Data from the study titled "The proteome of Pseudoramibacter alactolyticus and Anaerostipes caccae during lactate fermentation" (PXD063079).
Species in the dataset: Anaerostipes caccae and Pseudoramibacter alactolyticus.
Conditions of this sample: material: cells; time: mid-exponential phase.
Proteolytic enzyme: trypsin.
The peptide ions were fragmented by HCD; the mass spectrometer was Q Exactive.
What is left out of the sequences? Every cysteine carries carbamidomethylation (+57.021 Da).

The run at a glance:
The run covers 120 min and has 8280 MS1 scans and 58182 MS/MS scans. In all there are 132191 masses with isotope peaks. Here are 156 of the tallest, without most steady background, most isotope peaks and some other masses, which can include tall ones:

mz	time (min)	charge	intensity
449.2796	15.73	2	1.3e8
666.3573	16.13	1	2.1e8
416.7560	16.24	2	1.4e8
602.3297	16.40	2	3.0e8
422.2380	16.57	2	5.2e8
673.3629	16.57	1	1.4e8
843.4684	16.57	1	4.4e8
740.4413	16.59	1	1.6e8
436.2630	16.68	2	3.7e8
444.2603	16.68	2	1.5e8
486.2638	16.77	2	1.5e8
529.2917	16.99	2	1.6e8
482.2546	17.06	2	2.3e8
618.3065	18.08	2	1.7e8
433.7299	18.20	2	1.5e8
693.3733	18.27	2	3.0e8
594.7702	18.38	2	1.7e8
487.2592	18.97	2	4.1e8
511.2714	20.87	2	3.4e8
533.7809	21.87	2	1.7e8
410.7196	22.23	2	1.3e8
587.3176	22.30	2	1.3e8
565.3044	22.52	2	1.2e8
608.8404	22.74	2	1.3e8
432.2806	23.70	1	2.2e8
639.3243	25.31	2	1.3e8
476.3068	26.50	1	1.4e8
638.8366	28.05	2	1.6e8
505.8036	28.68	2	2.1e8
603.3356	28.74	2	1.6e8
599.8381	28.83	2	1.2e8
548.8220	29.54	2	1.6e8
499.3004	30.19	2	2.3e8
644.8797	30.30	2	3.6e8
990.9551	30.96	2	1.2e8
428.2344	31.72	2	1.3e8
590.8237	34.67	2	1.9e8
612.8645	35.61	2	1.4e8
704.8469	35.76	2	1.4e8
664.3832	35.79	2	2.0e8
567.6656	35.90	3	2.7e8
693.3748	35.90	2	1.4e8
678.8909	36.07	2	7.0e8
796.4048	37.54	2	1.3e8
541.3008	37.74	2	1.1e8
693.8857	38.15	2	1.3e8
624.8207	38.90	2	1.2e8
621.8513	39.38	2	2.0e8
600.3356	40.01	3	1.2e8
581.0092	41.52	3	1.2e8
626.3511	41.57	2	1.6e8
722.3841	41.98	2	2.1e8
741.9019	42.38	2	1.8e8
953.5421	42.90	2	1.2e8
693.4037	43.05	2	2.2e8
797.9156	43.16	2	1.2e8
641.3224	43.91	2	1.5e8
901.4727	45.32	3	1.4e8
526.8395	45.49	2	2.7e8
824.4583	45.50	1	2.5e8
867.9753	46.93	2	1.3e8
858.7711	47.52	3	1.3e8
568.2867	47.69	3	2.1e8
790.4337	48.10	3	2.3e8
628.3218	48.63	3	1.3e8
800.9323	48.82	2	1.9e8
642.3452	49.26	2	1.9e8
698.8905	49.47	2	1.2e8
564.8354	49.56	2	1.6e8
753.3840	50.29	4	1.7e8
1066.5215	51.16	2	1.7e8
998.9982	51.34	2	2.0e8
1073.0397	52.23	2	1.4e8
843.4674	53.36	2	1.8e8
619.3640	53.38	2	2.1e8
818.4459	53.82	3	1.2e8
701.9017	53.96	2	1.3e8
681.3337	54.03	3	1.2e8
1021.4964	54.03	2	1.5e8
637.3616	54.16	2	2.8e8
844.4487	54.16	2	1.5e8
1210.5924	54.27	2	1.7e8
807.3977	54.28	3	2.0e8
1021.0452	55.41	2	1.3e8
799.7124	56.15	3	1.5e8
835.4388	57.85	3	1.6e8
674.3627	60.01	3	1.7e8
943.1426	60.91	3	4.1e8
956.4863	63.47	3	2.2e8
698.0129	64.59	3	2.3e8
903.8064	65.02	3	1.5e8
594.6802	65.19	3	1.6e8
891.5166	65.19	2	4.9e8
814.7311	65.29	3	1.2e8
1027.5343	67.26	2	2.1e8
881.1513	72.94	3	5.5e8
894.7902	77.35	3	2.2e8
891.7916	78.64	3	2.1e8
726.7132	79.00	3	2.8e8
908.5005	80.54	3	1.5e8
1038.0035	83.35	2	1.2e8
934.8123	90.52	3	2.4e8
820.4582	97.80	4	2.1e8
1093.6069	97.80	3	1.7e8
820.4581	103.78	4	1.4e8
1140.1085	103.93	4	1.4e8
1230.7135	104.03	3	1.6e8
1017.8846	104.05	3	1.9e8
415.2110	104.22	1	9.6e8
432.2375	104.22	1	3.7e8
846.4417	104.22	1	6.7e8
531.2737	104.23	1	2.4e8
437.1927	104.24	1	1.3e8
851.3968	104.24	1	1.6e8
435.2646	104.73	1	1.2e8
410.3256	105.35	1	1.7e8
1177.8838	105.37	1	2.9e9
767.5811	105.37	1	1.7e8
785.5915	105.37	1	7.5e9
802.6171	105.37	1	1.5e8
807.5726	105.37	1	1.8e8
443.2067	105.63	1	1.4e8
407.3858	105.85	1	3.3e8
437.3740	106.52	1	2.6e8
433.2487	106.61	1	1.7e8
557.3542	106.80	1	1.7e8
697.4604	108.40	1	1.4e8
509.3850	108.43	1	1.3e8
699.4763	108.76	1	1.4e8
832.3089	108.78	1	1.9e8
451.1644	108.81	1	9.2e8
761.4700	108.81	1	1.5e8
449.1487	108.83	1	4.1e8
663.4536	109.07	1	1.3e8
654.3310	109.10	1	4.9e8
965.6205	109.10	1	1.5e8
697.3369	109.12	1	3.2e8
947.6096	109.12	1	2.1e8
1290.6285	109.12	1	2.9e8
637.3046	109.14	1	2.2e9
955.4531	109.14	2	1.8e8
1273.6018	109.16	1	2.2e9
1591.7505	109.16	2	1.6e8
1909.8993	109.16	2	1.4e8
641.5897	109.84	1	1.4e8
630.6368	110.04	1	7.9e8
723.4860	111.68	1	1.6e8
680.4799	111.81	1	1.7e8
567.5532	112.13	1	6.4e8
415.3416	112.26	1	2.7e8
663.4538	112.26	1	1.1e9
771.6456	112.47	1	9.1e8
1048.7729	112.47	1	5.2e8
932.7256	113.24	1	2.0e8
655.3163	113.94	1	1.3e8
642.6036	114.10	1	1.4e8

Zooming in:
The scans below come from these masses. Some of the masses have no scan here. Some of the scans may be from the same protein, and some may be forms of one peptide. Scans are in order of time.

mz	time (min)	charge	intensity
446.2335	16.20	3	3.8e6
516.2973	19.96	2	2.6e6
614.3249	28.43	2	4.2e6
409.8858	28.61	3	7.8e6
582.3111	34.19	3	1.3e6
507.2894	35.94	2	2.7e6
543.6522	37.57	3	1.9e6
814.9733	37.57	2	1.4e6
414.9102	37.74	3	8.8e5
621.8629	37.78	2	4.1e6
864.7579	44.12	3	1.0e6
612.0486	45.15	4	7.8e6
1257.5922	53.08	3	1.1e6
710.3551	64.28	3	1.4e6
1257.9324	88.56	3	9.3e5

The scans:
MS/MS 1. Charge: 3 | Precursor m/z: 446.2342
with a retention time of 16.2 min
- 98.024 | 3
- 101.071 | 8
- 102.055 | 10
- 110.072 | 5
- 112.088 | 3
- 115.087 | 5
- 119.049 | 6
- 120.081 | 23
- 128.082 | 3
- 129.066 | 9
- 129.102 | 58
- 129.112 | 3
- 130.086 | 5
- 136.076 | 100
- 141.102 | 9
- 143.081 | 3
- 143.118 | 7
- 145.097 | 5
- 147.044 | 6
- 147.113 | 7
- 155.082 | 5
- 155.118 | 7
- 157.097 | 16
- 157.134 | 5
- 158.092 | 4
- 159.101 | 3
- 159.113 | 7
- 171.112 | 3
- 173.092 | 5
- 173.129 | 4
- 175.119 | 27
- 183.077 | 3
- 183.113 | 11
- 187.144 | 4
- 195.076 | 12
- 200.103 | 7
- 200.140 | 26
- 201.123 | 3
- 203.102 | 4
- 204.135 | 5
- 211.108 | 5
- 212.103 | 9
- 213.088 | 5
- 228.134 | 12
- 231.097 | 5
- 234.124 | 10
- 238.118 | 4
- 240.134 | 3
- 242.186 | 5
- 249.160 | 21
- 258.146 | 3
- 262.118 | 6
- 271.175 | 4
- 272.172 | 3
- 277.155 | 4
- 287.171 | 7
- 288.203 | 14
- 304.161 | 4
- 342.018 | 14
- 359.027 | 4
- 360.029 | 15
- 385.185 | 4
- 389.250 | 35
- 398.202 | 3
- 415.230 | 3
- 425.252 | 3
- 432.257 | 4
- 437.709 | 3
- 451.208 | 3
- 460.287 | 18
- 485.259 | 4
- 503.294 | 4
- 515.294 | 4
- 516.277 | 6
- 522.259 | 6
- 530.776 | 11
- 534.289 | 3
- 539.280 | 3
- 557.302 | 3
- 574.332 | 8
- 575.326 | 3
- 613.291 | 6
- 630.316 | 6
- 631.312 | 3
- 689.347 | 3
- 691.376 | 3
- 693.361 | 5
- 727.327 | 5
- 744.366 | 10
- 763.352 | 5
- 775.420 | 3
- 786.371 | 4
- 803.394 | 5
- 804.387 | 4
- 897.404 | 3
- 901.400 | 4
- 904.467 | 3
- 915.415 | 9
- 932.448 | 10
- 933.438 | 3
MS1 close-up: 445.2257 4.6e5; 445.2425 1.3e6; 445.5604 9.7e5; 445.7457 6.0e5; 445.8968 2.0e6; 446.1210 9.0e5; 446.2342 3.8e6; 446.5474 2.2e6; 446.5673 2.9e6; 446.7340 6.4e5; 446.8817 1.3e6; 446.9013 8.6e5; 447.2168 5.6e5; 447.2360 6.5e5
Proposed peptide: YLKENDNATIR
Probability correct: 0.99
From: Elongation factor P (efp, E6MEV3)
Assignments:
imm(E) 102.06
imm(R-NH3) 112.09
imm(R) 129.11
imm(Y) 136.08
y1-NH3 158.09
y1 175.12
a2 249.16
y2-NH3 271.18
b2 277.16
y2 288.20
y3 389.25
y4 460.29
b4-H2O 516.28
y9-NH3(2+) 522.26
y9(2+) 530.78
b4 534.29
y5-NH3 557.30
y5 574.33
b5-H2O 630.32
b5-NH3 631.31
y6 689.35
b6 763.35
y7-NH3 786.37
y7 803.39
y8-NH3 915.42
y8 932.45

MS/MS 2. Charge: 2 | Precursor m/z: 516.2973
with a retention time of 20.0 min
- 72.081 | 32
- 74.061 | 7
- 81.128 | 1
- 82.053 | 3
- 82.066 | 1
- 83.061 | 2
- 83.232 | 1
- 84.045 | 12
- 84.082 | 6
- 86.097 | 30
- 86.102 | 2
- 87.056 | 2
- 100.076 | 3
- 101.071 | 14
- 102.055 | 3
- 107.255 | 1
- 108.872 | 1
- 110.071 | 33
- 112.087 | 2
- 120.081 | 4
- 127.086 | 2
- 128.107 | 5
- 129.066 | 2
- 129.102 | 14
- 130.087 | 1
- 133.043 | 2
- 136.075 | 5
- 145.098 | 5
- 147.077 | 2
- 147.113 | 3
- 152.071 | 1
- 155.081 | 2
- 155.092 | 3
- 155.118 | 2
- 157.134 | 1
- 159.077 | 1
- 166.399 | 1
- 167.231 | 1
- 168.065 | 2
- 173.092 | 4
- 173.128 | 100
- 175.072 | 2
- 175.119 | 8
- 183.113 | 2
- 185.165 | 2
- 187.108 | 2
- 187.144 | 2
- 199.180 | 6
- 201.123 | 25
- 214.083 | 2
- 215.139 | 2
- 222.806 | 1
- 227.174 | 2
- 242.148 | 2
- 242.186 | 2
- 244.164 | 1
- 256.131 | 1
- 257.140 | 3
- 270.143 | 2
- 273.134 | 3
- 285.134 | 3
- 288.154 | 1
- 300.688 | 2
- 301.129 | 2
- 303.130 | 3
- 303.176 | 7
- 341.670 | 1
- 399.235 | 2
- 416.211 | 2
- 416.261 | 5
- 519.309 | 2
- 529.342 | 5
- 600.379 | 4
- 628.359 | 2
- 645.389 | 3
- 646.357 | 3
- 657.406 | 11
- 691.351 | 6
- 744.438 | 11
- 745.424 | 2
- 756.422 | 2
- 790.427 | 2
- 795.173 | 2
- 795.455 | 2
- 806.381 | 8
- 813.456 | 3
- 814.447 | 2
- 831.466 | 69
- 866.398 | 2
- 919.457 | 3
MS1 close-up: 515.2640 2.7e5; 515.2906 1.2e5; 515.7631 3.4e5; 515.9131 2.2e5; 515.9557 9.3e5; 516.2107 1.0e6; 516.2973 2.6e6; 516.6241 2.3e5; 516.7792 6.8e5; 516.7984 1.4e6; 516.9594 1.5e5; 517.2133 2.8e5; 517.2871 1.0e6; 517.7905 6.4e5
Proposed peptide: TVSSGALIGAR
Probability correct: 0.99
From: DAK2 domain fusion protein YloV (HMP0721_2084, E6MJ99)
Assignments:
imm(V) 72.08
a1 74.06
imm(L/I) 86.10
int(GA-CO) 101.07
imm(R-NH3) 112.09
int(GA) 129.07
int(SS-CO) 147.08
a2 173.13
int(SS) 175.07
y1 175.12
b2-H2O 183.11
int(VS) 187.11
int(LI-CO) 199.18
b2 201.12
int(LI) 227.17
int(GAL) 242.15
b3-H2O 270.14
b3 288.15
int(SSGA) 303.13
y3 303.18
y4-NH3 399.24
y4 416.26
y5 529.34
y6 600.38
y7 657.41
y8 744.44
y9-H2O 813.46
y9-NH3 814.45
y9 831.47

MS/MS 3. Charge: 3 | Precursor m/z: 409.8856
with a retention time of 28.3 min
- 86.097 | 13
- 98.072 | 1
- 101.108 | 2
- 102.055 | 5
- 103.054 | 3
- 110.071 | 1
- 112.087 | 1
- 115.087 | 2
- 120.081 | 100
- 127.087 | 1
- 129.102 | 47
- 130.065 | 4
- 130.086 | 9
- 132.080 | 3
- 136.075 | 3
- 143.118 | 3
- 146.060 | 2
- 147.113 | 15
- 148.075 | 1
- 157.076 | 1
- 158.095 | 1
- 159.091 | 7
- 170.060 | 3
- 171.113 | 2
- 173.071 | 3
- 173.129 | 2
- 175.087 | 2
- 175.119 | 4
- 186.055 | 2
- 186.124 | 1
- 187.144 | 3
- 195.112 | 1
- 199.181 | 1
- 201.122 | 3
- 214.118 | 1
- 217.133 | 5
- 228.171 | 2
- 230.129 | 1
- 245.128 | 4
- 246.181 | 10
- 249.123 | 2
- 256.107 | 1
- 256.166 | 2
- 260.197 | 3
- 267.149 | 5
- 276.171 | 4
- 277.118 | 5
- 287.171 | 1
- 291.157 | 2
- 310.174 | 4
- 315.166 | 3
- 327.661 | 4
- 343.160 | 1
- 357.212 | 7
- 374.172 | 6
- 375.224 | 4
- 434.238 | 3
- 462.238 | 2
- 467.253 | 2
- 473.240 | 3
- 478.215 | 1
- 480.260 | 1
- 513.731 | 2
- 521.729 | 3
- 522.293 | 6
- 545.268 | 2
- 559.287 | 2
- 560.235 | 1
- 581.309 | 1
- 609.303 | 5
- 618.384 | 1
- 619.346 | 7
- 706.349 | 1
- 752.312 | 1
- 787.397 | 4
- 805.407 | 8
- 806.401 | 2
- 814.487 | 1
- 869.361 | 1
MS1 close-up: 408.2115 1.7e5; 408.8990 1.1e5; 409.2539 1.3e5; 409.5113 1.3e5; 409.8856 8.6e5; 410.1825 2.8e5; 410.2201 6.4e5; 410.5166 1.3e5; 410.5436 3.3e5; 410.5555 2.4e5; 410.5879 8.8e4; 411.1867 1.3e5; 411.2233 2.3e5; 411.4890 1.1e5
Proposed peptide: FFKGEPFEVK
Probability correct: 0.99
From: Elongation factor P (efp, E6MEV3)
Assignments:
imm(K) 101.11
imm(E) 102.06
imm(F) 120.08
y1-H2O 129.10
y1-NH3 130.09
y1 147.11
int(KG) 186.12
int(PF-CO) 217.13
y2-H2O 228.17
int(PF) 245.13
y2 246.18
int(FE-CO) 249.12
a2 267.15
int(FK) 276.17
int(FE) 277.12
y5(2+) 310.17
int(KGE) 315.17
y3-H2O 357.21
int(EPF) 374.17
y3 375.22
y8(2+) 467.25
int(PFEV) 473.24
b4 480.26
y4 522.29
a5 581.31
b5 609.30
y5 619.35
b6 706.35
y7-H2O 787.40
y7 805.41

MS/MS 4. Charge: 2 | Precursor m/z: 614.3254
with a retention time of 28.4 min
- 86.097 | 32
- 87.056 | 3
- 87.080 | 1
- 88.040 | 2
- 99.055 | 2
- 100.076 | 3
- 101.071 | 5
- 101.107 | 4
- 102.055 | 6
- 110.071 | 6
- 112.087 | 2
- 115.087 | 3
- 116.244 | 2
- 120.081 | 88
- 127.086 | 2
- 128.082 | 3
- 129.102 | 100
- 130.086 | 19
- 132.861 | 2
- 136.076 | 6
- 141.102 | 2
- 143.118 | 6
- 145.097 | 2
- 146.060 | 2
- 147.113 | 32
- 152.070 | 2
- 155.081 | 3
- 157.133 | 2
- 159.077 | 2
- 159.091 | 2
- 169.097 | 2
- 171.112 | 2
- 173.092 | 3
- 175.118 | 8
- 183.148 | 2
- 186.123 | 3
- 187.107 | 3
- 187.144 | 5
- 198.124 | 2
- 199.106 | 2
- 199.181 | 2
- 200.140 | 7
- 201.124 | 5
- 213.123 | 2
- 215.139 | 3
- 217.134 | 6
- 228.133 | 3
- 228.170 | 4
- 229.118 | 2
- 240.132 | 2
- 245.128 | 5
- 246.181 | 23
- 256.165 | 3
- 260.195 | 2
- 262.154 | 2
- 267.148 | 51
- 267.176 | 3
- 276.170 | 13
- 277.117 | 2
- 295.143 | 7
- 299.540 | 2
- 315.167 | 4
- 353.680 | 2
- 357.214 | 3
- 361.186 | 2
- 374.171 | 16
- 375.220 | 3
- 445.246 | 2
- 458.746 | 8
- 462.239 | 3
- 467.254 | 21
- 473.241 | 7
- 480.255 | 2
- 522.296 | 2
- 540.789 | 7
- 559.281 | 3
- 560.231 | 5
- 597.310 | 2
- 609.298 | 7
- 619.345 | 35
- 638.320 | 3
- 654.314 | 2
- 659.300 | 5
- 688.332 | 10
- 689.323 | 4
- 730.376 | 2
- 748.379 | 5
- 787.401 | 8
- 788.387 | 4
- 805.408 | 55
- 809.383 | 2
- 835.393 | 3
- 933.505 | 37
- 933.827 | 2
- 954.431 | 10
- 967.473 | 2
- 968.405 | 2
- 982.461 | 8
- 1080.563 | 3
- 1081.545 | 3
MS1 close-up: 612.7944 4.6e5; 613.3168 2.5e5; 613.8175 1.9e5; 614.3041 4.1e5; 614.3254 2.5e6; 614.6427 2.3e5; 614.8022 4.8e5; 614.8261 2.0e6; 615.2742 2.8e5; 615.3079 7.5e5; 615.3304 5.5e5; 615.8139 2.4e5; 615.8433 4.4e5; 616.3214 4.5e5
The same neutral mass as scan 3, in a different charge state and at about the same time. The peaks in common include that scan's b5, y1, y2, y3, y4, y5, y7 and y8(2+).
Proposed peptide: FFKGEPFEVK
Probability correct: 0.99
From: Elongation factor P (efp, E6MEV3)
Assignments:
imm(K) 101.11
imm(E) 102.06
imm(F) 120.08
y1-H2O 129.10
y1-NH3 130.09
y1 147.11
int(KG) 186.12
int(EV-CO) 201.12
int(PF-CO) 217.13
y2-H2O 228.17
int(EV) 229.12
int(PF) 245.13
y2 246.18
a2 267.15
int(FK) 276.17
int(FE) 277.12
b2 295.14
int(KGE) 315.17
b6(2+) 353.68
y3-H2O 357.21
int(EPF) 374.17
y3 375.22
y8-NH3(2+) 458.75
y8(2+) 467.25
int(PFEV) 473.24
b4 480.26
y4 522.30
y9(2+) 540.79
b5 609.30
y5 619.35
b6-H2O 688.33
b6-NH3 689.32
y6-H2O 730.38
y6 748.38
y7-H2O 787.40
y7-NH3 788.39
y7 805.41
y8 933.51
b8 982.46
y9 1080.56
b9 1081.55

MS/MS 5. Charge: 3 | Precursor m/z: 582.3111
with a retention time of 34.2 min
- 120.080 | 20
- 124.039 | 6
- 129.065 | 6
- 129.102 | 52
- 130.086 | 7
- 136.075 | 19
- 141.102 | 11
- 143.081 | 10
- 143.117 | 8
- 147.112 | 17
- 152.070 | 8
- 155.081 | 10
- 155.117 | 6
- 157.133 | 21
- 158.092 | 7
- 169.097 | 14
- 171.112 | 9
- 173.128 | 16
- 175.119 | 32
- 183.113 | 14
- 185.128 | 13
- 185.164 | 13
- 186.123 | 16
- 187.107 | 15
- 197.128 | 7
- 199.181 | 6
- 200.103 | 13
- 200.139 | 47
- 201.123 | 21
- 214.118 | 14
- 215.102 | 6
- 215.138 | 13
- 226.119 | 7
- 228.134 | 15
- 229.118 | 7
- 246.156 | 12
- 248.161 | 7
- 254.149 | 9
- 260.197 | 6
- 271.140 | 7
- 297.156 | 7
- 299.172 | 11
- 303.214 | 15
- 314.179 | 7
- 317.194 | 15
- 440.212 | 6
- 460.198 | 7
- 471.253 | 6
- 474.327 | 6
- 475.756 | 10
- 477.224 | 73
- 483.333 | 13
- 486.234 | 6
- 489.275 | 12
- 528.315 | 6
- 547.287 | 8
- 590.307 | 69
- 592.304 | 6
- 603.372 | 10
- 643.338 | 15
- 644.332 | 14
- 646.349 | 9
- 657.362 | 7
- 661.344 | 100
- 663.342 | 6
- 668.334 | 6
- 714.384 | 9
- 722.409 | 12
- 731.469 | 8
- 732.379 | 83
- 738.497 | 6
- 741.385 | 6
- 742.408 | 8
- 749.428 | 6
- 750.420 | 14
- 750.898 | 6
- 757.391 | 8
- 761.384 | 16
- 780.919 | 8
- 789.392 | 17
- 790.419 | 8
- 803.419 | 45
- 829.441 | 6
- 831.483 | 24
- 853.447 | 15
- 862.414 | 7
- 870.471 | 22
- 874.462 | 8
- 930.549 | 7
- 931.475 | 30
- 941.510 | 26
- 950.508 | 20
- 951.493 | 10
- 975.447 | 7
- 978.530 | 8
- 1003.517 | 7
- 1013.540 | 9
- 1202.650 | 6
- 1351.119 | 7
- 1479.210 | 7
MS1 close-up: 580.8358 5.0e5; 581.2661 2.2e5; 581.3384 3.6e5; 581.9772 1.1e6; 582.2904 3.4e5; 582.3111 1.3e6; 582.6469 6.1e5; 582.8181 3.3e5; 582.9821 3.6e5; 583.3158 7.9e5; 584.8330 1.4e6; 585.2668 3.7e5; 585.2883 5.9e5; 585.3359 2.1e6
Proposed peptide: GKQTLDVAGAAAAICAAR isolated at M+1
Probability correct: 0.99
From: DAK2 domain fusion protein YloV (HMP0721_2084, E6MJ99)
Assignments:
int(AG) 129.07
int(AA) 143.08
int(VA-CO) 143.12
int(AI-CO) 157.13
y1-NH3 158.09
b2-NH3 169.10
int(VA) 171.11
y1 175.12
int(AI) 185.13
b2 186.12
int(DV-CO) 187.11
int(TL-H2O) 197.13
int(AGA) 200.10
int(LD-CO) 201.12
int(AAA) 214.12
int(DV) 215.10
int(TL) 215.14
int(VAG) 228.13
int(LD) 229.12
y2 246.16
int(AGAA) 271.14
b3-NH3 297.16
int(VAGA) 299.17
b3 314.18
y3 317.19
y4-NH3 460.20
b10(2+) 471.25
y4 477.22
b5 528.32
y5 590.31
b6 643.34
y6 661.34
y7 732.38
b7 742.41
y8 803.42
b9-NH3 853.45
b9 870.47
y9 874.46
y10 931.48
b10 941.51

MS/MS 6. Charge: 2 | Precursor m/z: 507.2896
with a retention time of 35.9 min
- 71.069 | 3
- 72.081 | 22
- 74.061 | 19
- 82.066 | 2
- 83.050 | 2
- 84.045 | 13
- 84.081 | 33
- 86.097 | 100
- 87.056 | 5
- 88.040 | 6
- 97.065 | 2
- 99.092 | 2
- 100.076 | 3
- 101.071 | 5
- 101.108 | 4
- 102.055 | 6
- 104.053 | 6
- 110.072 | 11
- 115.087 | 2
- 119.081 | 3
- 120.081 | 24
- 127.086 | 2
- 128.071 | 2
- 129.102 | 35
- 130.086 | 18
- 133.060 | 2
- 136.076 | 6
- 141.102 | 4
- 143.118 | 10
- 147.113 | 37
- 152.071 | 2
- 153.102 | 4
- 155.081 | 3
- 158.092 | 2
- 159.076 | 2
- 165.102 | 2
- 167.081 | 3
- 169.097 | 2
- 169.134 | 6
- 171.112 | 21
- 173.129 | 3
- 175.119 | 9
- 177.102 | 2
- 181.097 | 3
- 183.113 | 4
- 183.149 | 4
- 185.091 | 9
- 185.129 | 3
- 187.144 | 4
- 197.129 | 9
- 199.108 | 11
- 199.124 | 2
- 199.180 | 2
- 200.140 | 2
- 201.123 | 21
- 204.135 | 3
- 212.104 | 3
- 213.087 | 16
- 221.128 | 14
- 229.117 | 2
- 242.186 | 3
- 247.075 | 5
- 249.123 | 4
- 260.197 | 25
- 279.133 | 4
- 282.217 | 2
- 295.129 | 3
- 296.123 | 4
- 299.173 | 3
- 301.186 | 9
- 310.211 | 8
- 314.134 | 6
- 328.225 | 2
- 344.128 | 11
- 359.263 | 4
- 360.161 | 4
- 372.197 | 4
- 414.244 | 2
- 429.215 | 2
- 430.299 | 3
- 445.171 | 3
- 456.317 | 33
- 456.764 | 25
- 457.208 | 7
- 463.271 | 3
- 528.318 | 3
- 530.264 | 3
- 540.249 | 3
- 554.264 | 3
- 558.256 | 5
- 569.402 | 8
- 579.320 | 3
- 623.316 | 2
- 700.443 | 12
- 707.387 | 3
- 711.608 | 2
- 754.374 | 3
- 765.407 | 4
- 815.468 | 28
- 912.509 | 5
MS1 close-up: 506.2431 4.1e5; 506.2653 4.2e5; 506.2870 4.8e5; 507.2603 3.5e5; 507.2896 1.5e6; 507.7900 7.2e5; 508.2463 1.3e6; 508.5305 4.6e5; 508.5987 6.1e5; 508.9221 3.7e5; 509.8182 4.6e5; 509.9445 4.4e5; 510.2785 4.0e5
Proposed peptide: TPDMLPVLK
Probability correct: 0.99
From: DAK2 domain fusion protein YloV (HMP0721_2084, E6MJ99)
Assignments:
imm(V) 72.08
a1 74.06
imm(K-NH3) 84.08
imm(L/I) 86.10
imm(D) 88.04
imm(K) 101.11
imm(M) 104.05
y1-H2O 129.10
y1-NH3 130.09
y1 147.11
int(PV-CO) 169.13
a2 171.11
b2-H2O 181.10
int(PD-CO) 185.09
int(PV) 197.13
b2 199.11
int(PD) 213.09
y2-H2O 242.19
int(DM) 247.08
y2 260.20
b3-H2O 296.12
int(LPV) 310.21
b3 314.13
int(PDM) 344.13
y3 359.26
b4 445.17
y4 456.32
y8(2+) 456.76
int(PDML) 457.21
a5 530.26
b5-H2O 540.25
int(PDMLP) 554.26
b5 558.26
y5 569.40
y6 700.44
b7 754.37
y7 815.47

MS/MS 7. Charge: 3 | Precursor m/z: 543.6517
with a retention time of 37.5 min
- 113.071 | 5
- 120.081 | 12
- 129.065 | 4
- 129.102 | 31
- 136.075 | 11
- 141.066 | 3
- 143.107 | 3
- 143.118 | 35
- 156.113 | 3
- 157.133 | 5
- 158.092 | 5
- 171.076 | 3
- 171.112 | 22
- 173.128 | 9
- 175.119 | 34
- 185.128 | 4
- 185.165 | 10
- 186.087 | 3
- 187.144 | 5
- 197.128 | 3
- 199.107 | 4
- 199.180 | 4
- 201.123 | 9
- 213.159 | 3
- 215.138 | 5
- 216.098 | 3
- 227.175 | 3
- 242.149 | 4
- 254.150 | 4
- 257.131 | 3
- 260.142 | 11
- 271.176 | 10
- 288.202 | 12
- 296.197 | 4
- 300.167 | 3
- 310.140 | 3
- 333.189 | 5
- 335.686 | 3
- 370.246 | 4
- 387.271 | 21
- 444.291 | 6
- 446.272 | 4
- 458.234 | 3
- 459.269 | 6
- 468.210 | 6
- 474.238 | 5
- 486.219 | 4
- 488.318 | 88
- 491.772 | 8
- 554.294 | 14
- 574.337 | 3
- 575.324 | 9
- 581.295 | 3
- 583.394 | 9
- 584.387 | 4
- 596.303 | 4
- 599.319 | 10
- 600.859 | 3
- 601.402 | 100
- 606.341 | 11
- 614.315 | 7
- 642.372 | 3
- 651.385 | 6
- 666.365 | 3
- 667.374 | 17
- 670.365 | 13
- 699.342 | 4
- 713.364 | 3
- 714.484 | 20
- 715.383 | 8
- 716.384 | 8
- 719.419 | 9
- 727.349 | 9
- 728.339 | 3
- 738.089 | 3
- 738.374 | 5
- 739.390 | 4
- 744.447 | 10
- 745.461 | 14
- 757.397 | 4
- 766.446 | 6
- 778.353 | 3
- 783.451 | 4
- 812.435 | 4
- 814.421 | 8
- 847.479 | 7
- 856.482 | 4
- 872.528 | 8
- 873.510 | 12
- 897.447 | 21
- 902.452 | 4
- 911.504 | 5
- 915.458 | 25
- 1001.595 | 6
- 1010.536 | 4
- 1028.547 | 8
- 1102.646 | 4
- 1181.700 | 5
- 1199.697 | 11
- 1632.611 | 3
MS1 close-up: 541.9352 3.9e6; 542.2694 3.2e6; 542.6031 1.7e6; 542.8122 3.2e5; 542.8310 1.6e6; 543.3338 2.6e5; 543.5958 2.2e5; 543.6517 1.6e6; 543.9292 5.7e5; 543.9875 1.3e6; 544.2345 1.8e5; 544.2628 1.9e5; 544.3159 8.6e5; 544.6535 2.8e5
Proposed peptide: AVMKPTEGTILTVIR
Probability correct: 0.99
From: DAK2 domain fusion protein YloV (HMP0721_2084, E6MJ99)
Assignments:
a2 143.12
y1-NH3 158.09
b2 171.11
int(TV-CO) 173.13
y1 175.12
int(VI-CO) 185.17
int(TI-CO) 187.14
int(TI-H2O) 197.13
int(PT) 199.11
int(IL-CO) 199.18
int(TV) 201.12
int(VI) 213.16
int(TI) 215.14
int(IL) 227.18
int(MK) 260.14
y2-NH3 271.18
y2 288.20
y3-NH3 370.25
y3 387.27
b9(2+) 458.23
int(PTEGT) 486.22
y4 488.32
y5-H2O 583.39
y5 601.40
y6 714.48
b7 757.40
b9-H2O 897.45
b9 915.46
y9 1001.60
b10-H2O 1010.54
b10 1028.55
y10 1102.65
y11 1199.70

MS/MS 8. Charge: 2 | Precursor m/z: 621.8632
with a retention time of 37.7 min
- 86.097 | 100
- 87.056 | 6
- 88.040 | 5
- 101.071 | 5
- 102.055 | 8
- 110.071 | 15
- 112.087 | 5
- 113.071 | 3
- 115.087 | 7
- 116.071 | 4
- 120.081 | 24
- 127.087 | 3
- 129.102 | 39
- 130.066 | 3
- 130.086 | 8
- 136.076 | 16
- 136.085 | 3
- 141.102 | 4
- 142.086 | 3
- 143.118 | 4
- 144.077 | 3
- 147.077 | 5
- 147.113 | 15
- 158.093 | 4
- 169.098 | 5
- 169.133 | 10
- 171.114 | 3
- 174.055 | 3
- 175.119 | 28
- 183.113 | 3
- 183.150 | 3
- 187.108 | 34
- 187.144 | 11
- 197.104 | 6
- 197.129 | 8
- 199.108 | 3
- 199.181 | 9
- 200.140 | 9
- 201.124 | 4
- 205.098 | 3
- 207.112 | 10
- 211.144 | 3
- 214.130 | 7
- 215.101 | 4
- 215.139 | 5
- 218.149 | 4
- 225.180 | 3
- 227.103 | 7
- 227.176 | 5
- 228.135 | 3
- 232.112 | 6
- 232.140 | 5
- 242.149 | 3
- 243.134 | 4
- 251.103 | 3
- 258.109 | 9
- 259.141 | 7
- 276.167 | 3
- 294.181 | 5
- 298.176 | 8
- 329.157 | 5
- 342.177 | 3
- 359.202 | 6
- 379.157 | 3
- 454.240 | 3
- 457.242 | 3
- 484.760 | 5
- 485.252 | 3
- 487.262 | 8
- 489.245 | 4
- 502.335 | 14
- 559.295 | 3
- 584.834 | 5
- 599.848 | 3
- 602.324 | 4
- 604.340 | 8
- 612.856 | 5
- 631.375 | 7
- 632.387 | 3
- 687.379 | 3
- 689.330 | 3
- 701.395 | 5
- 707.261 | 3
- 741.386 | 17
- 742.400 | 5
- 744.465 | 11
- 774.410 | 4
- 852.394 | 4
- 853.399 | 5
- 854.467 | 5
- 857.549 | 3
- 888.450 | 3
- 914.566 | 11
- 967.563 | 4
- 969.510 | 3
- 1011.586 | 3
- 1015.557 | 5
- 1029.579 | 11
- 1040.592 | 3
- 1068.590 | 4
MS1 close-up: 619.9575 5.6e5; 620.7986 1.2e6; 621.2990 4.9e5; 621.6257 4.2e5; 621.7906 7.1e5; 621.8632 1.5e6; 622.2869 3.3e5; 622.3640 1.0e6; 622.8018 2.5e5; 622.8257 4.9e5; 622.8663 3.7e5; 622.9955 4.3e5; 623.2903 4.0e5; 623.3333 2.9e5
Proposed peptide: GRDGLIEILTR
Probability correct: 0.99
From: Asp23/Gls24 family envelope stress response protein (HMP0721_2083, E6MJ98)
Assignments:
imm(L/I) 86.10
imm(D) 88.04
imm(E) 102.06
imm(R-NH3) 112.09
y1-NH3 158.09
y1 175.12
b2-NH3 197.10
b2 214.13
y2-NH3 259.14
y2 276.17
b3 329.16
y4 502.34
y10-NH3(2+) 584.83
p-H2O(2+) 612.86
y5 631.38
b7 741.39
y6 744.47
b8 854.47
y7 857.55
y8 914.57
b9 967.56
y9-H2O 1011.59
y9 1029.58
b10 1068.59

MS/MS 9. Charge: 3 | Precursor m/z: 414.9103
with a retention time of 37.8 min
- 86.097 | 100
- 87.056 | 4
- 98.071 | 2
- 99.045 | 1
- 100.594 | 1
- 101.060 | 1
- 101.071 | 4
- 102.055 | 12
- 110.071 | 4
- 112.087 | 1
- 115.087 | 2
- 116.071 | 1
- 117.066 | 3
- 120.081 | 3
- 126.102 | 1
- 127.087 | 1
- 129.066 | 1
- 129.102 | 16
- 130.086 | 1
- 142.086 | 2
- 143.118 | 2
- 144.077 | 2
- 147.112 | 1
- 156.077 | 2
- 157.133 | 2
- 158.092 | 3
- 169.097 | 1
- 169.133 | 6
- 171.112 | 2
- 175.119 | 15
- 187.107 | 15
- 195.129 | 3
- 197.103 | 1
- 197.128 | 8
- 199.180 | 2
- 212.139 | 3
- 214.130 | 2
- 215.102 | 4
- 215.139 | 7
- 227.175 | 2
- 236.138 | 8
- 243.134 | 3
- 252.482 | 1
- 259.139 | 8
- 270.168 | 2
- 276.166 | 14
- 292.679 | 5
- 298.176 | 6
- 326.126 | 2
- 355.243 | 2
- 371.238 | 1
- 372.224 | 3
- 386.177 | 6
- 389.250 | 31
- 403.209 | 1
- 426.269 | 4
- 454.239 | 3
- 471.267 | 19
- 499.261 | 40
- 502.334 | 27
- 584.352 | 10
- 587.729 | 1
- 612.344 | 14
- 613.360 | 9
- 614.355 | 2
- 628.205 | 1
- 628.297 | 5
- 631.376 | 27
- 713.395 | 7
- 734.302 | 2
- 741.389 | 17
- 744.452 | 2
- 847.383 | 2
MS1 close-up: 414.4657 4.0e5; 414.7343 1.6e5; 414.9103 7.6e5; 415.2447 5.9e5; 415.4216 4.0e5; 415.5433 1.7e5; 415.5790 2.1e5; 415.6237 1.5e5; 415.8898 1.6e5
The same neutral mass as scan 8, at another charge and at about the same time. Shared peaks include scan 8's b2, b7, y1, y2, y4 and y5.
Proposed peptide: GRDGLIEILTR
Probability correct: 0.99
From: Asp23/Gls24 family envelope stress response protein (HMP0721_2083, E6MJ98)
Assignments:
imm(L/I) 86.10
imm(E) 102.06
imm(R-NH3) 112.09
int(GL-CO) 143.12
b3-H2O(2+) 156.08
y1-NH3 158.09
int(GL) 171.11
y1 175.12
y3(2+) 195.13
b2-NH3 197.10
int(LT-H2O) 197.13
int(LI-CO) 199.18
b2 214.13
int(LT) 215.14
int(LI) 227.18
int(IE) 243.13
y2-NH3 259.14
y2 276.17
y3-H2O 371.24
y3-NH3 372.22
b4 386.18
y3 389.25
a5 471.27
b5 499.26
y4 502.33
a6 584.35
b6 612.34
y5-H2O 613.36
y5-NH3 614.36
y5 631.38
a7 713.40
b7 741.39

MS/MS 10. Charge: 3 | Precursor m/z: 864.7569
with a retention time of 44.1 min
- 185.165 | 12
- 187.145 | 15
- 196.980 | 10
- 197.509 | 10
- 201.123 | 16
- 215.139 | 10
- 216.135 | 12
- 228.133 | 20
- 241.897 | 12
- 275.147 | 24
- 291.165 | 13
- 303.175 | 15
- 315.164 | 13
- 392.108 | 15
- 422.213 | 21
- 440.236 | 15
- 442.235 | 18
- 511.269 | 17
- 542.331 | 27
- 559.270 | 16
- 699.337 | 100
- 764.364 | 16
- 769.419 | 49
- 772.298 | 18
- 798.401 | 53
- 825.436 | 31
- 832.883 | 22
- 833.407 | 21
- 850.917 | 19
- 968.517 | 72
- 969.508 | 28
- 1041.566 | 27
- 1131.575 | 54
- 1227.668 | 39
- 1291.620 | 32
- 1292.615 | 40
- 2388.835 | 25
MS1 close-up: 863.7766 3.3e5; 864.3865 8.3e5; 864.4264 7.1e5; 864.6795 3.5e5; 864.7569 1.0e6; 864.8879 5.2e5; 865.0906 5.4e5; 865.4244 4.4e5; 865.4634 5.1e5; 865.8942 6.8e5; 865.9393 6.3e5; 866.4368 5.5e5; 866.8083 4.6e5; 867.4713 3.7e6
Proposed peptide: KAIADIAADTAMQCYGLVGMAHQR isolated at M+1
Probability correct: 0.90
From: Asp23/Gls24 family envelope stress response protein (HMP0721_2083, E6MJ98)
Assignments:
y2 303.18
y3 440.24
y4 511.27
y6 699.34
y7 798.40
y9 968.52
b11 1041.57
y10 1131.58
y11 1291.62
y11 isotope 1292.62

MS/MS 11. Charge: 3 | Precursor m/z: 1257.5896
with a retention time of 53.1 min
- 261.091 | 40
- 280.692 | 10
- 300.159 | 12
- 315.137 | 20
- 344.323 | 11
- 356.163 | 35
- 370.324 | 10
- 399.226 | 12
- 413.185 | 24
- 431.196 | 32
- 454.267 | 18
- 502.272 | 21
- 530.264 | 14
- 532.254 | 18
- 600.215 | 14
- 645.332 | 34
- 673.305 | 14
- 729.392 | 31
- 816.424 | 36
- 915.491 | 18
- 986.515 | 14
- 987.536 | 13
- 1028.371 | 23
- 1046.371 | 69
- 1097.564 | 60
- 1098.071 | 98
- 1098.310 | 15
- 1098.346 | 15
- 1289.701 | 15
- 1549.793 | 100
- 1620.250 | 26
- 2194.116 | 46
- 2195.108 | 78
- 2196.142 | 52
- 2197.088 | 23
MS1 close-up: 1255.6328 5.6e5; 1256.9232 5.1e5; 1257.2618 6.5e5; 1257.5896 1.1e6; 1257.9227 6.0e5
Proposed peptide: EMLGVPDEEETETDPPAEHLPYGFVAVSPGEGLTR isolated at M+2
Probability correct: 0.90
From: DAK2 domain fusion protein YloV (HMP0721_2084, E6MJ99)
Assignments:
b2 261.09
b3-H2O 356.16
b4-H2O 413.19
b4 431.20
a5 502.27
b5 530.26
int(PPAEH) 532.25
int(PDEEE) 600.22
int(PPAEHL) 645.33
y7 729.39
y8 816.42
y9 915.49
y10 986.52
y21(2+) 1097.56
y21(2+) isotope 1098.07
y13 1289.70
y15 1549.79
y30(2+) 1620.25
y21 2194.12
y21 isotope 2195.11

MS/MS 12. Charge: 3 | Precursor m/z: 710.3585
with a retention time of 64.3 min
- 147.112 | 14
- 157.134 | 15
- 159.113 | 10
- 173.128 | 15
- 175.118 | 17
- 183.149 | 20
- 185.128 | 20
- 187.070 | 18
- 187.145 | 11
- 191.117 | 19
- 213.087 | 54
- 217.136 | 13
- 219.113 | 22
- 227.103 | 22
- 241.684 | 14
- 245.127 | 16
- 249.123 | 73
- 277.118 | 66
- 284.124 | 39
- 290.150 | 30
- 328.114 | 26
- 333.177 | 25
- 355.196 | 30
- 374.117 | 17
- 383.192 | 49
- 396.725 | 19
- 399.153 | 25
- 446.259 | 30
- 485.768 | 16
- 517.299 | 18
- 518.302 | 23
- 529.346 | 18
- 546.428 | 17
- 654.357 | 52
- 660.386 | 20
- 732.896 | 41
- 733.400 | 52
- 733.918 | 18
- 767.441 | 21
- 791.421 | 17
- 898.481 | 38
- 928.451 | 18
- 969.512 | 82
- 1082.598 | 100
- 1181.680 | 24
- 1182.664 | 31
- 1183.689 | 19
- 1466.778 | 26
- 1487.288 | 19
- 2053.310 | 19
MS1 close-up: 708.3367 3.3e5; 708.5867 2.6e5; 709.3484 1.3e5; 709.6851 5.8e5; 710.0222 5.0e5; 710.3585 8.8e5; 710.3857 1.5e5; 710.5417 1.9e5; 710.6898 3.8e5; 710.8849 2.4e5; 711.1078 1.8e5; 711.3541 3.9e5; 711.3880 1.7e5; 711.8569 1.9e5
Proposed peptide: AAFEEDPDAVLAMLHALGEK isolated at M+2
Probability correct: 0.99
From: 5-nitroimidazole resistance protein NimA (nimA, E6MIF0)
Assignments:
y1 147.11
int(PDA) 284.12
b3 290.15
int(DPD) 328.11
y3 333.18
int(EED) 374.12
int(PDAV) 383.19
int(DPDA) 399.15
y4 446.26
y5 517.30
y5 isotope 518.30
y6 654.36
y14(2+) 732.90
y14(2+) isotope 733.40
y7 767.44
y8 898.48
y9 969.51
y10 1082.60
y11 1181.68

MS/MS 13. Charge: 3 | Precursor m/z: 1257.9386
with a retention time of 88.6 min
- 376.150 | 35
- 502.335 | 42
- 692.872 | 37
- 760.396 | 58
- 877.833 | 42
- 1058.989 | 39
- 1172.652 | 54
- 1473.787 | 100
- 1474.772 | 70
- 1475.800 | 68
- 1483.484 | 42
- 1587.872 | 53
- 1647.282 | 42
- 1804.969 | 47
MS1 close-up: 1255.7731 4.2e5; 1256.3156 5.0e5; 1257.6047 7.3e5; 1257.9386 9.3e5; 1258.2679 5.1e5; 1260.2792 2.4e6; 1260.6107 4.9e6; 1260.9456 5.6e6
Proposed peptide: EMGEFAEAHQSEYEDVLAFLSDVLEQGKDTLLR isolated at M+2
Probability correct: 0.60
From: DAK2 domain fusion protein YloV (HMP0721_2084, E6MJ99), if the peptide is right
Assignments:
y4 502.34
y10 1172.65
y13 1473.79
y16 1804.97

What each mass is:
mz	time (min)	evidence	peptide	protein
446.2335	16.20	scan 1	YLKENDNATIR	efp
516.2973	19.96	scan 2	TVSSGALIGAR	DAK2 domain fusion protein YloV (E6MJ99)
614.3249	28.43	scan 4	FFKGEPFEVK	efp
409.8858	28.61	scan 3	FFKGEPFEVK	efp
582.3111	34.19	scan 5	GKQTLDVAGAAAAICAAR isolated at M+1	DAK2 domain fusion protein YloV (E6MJ99)
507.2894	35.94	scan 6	TPDMLPVLK	DAK2 domain fusion protein YloV (E6MJ99)
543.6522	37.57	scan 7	AVMKPTEGTILTVIR	DAK2 domain fusion protein YloV (E6MJ99)
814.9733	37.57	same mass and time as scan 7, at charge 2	AVMKPTEGTILTVIR	DAK2 domain fusion protein YloV (E6MJ99)
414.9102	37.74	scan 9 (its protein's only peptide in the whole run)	GRDGLIEILTR	Asp23/Gls24 family envelope stress response protein (E6MJ98) (rests on one peptide)
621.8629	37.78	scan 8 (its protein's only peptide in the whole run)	GRDGLIEILTR	Asp23/Gls24 family envelope stress response protein (E6MJ98) (rests on one peptide)
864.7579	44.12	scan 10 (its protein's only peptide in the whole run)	KAIADIAADTAMQCYGLVGMAHQR isolated at M+1	Asp23/Gls24 family envelope stress response protein (E6MJ98) (rests on one peptide)
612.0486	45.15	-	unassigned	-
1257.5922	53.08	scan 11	EMLGVPDEEETETDPPAEHLPYGFVAVSPGEGLTR isolated at M+2	DAK2 domain fusion protein YloV (E6MJ99)
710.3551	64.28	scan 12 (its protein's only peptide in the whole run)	AAFEEDPDAVLAMLHALGEK isolated at M+2	nimA (rests on one peptide)
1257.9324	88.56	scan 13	EMGEFAEAHQSEYEDVLAFLSDVLEQGKDTLLR isolated at M+2 (uncertain)	DAK2 domain fusion protein YloV (E6MJ99), if the peptide is right

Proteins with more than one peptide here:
- Scans 1, 3 and 4: 2 peptides of Elongation factor P (efp, E6MEV3). These scans cover residues 104-124 of its 185 residues.
- Scans 2, 5, 6, 7 and 11: 5 peptides of DAK2 domain fusion protein YloV (HMP0721_2084, E6MJ99). These scans cover residues 71-81, 101-118, 124-138, 172-180 and 306-340 of its 542 residues. Scan 13 may belong here too.
- Scans 8, 9 and 10: 2 peptides of Asp23/Gls24 family envelope stress response protein (HMP0721_2083, E6MJ98). These scans cover residues 35-69 of its 135 residues.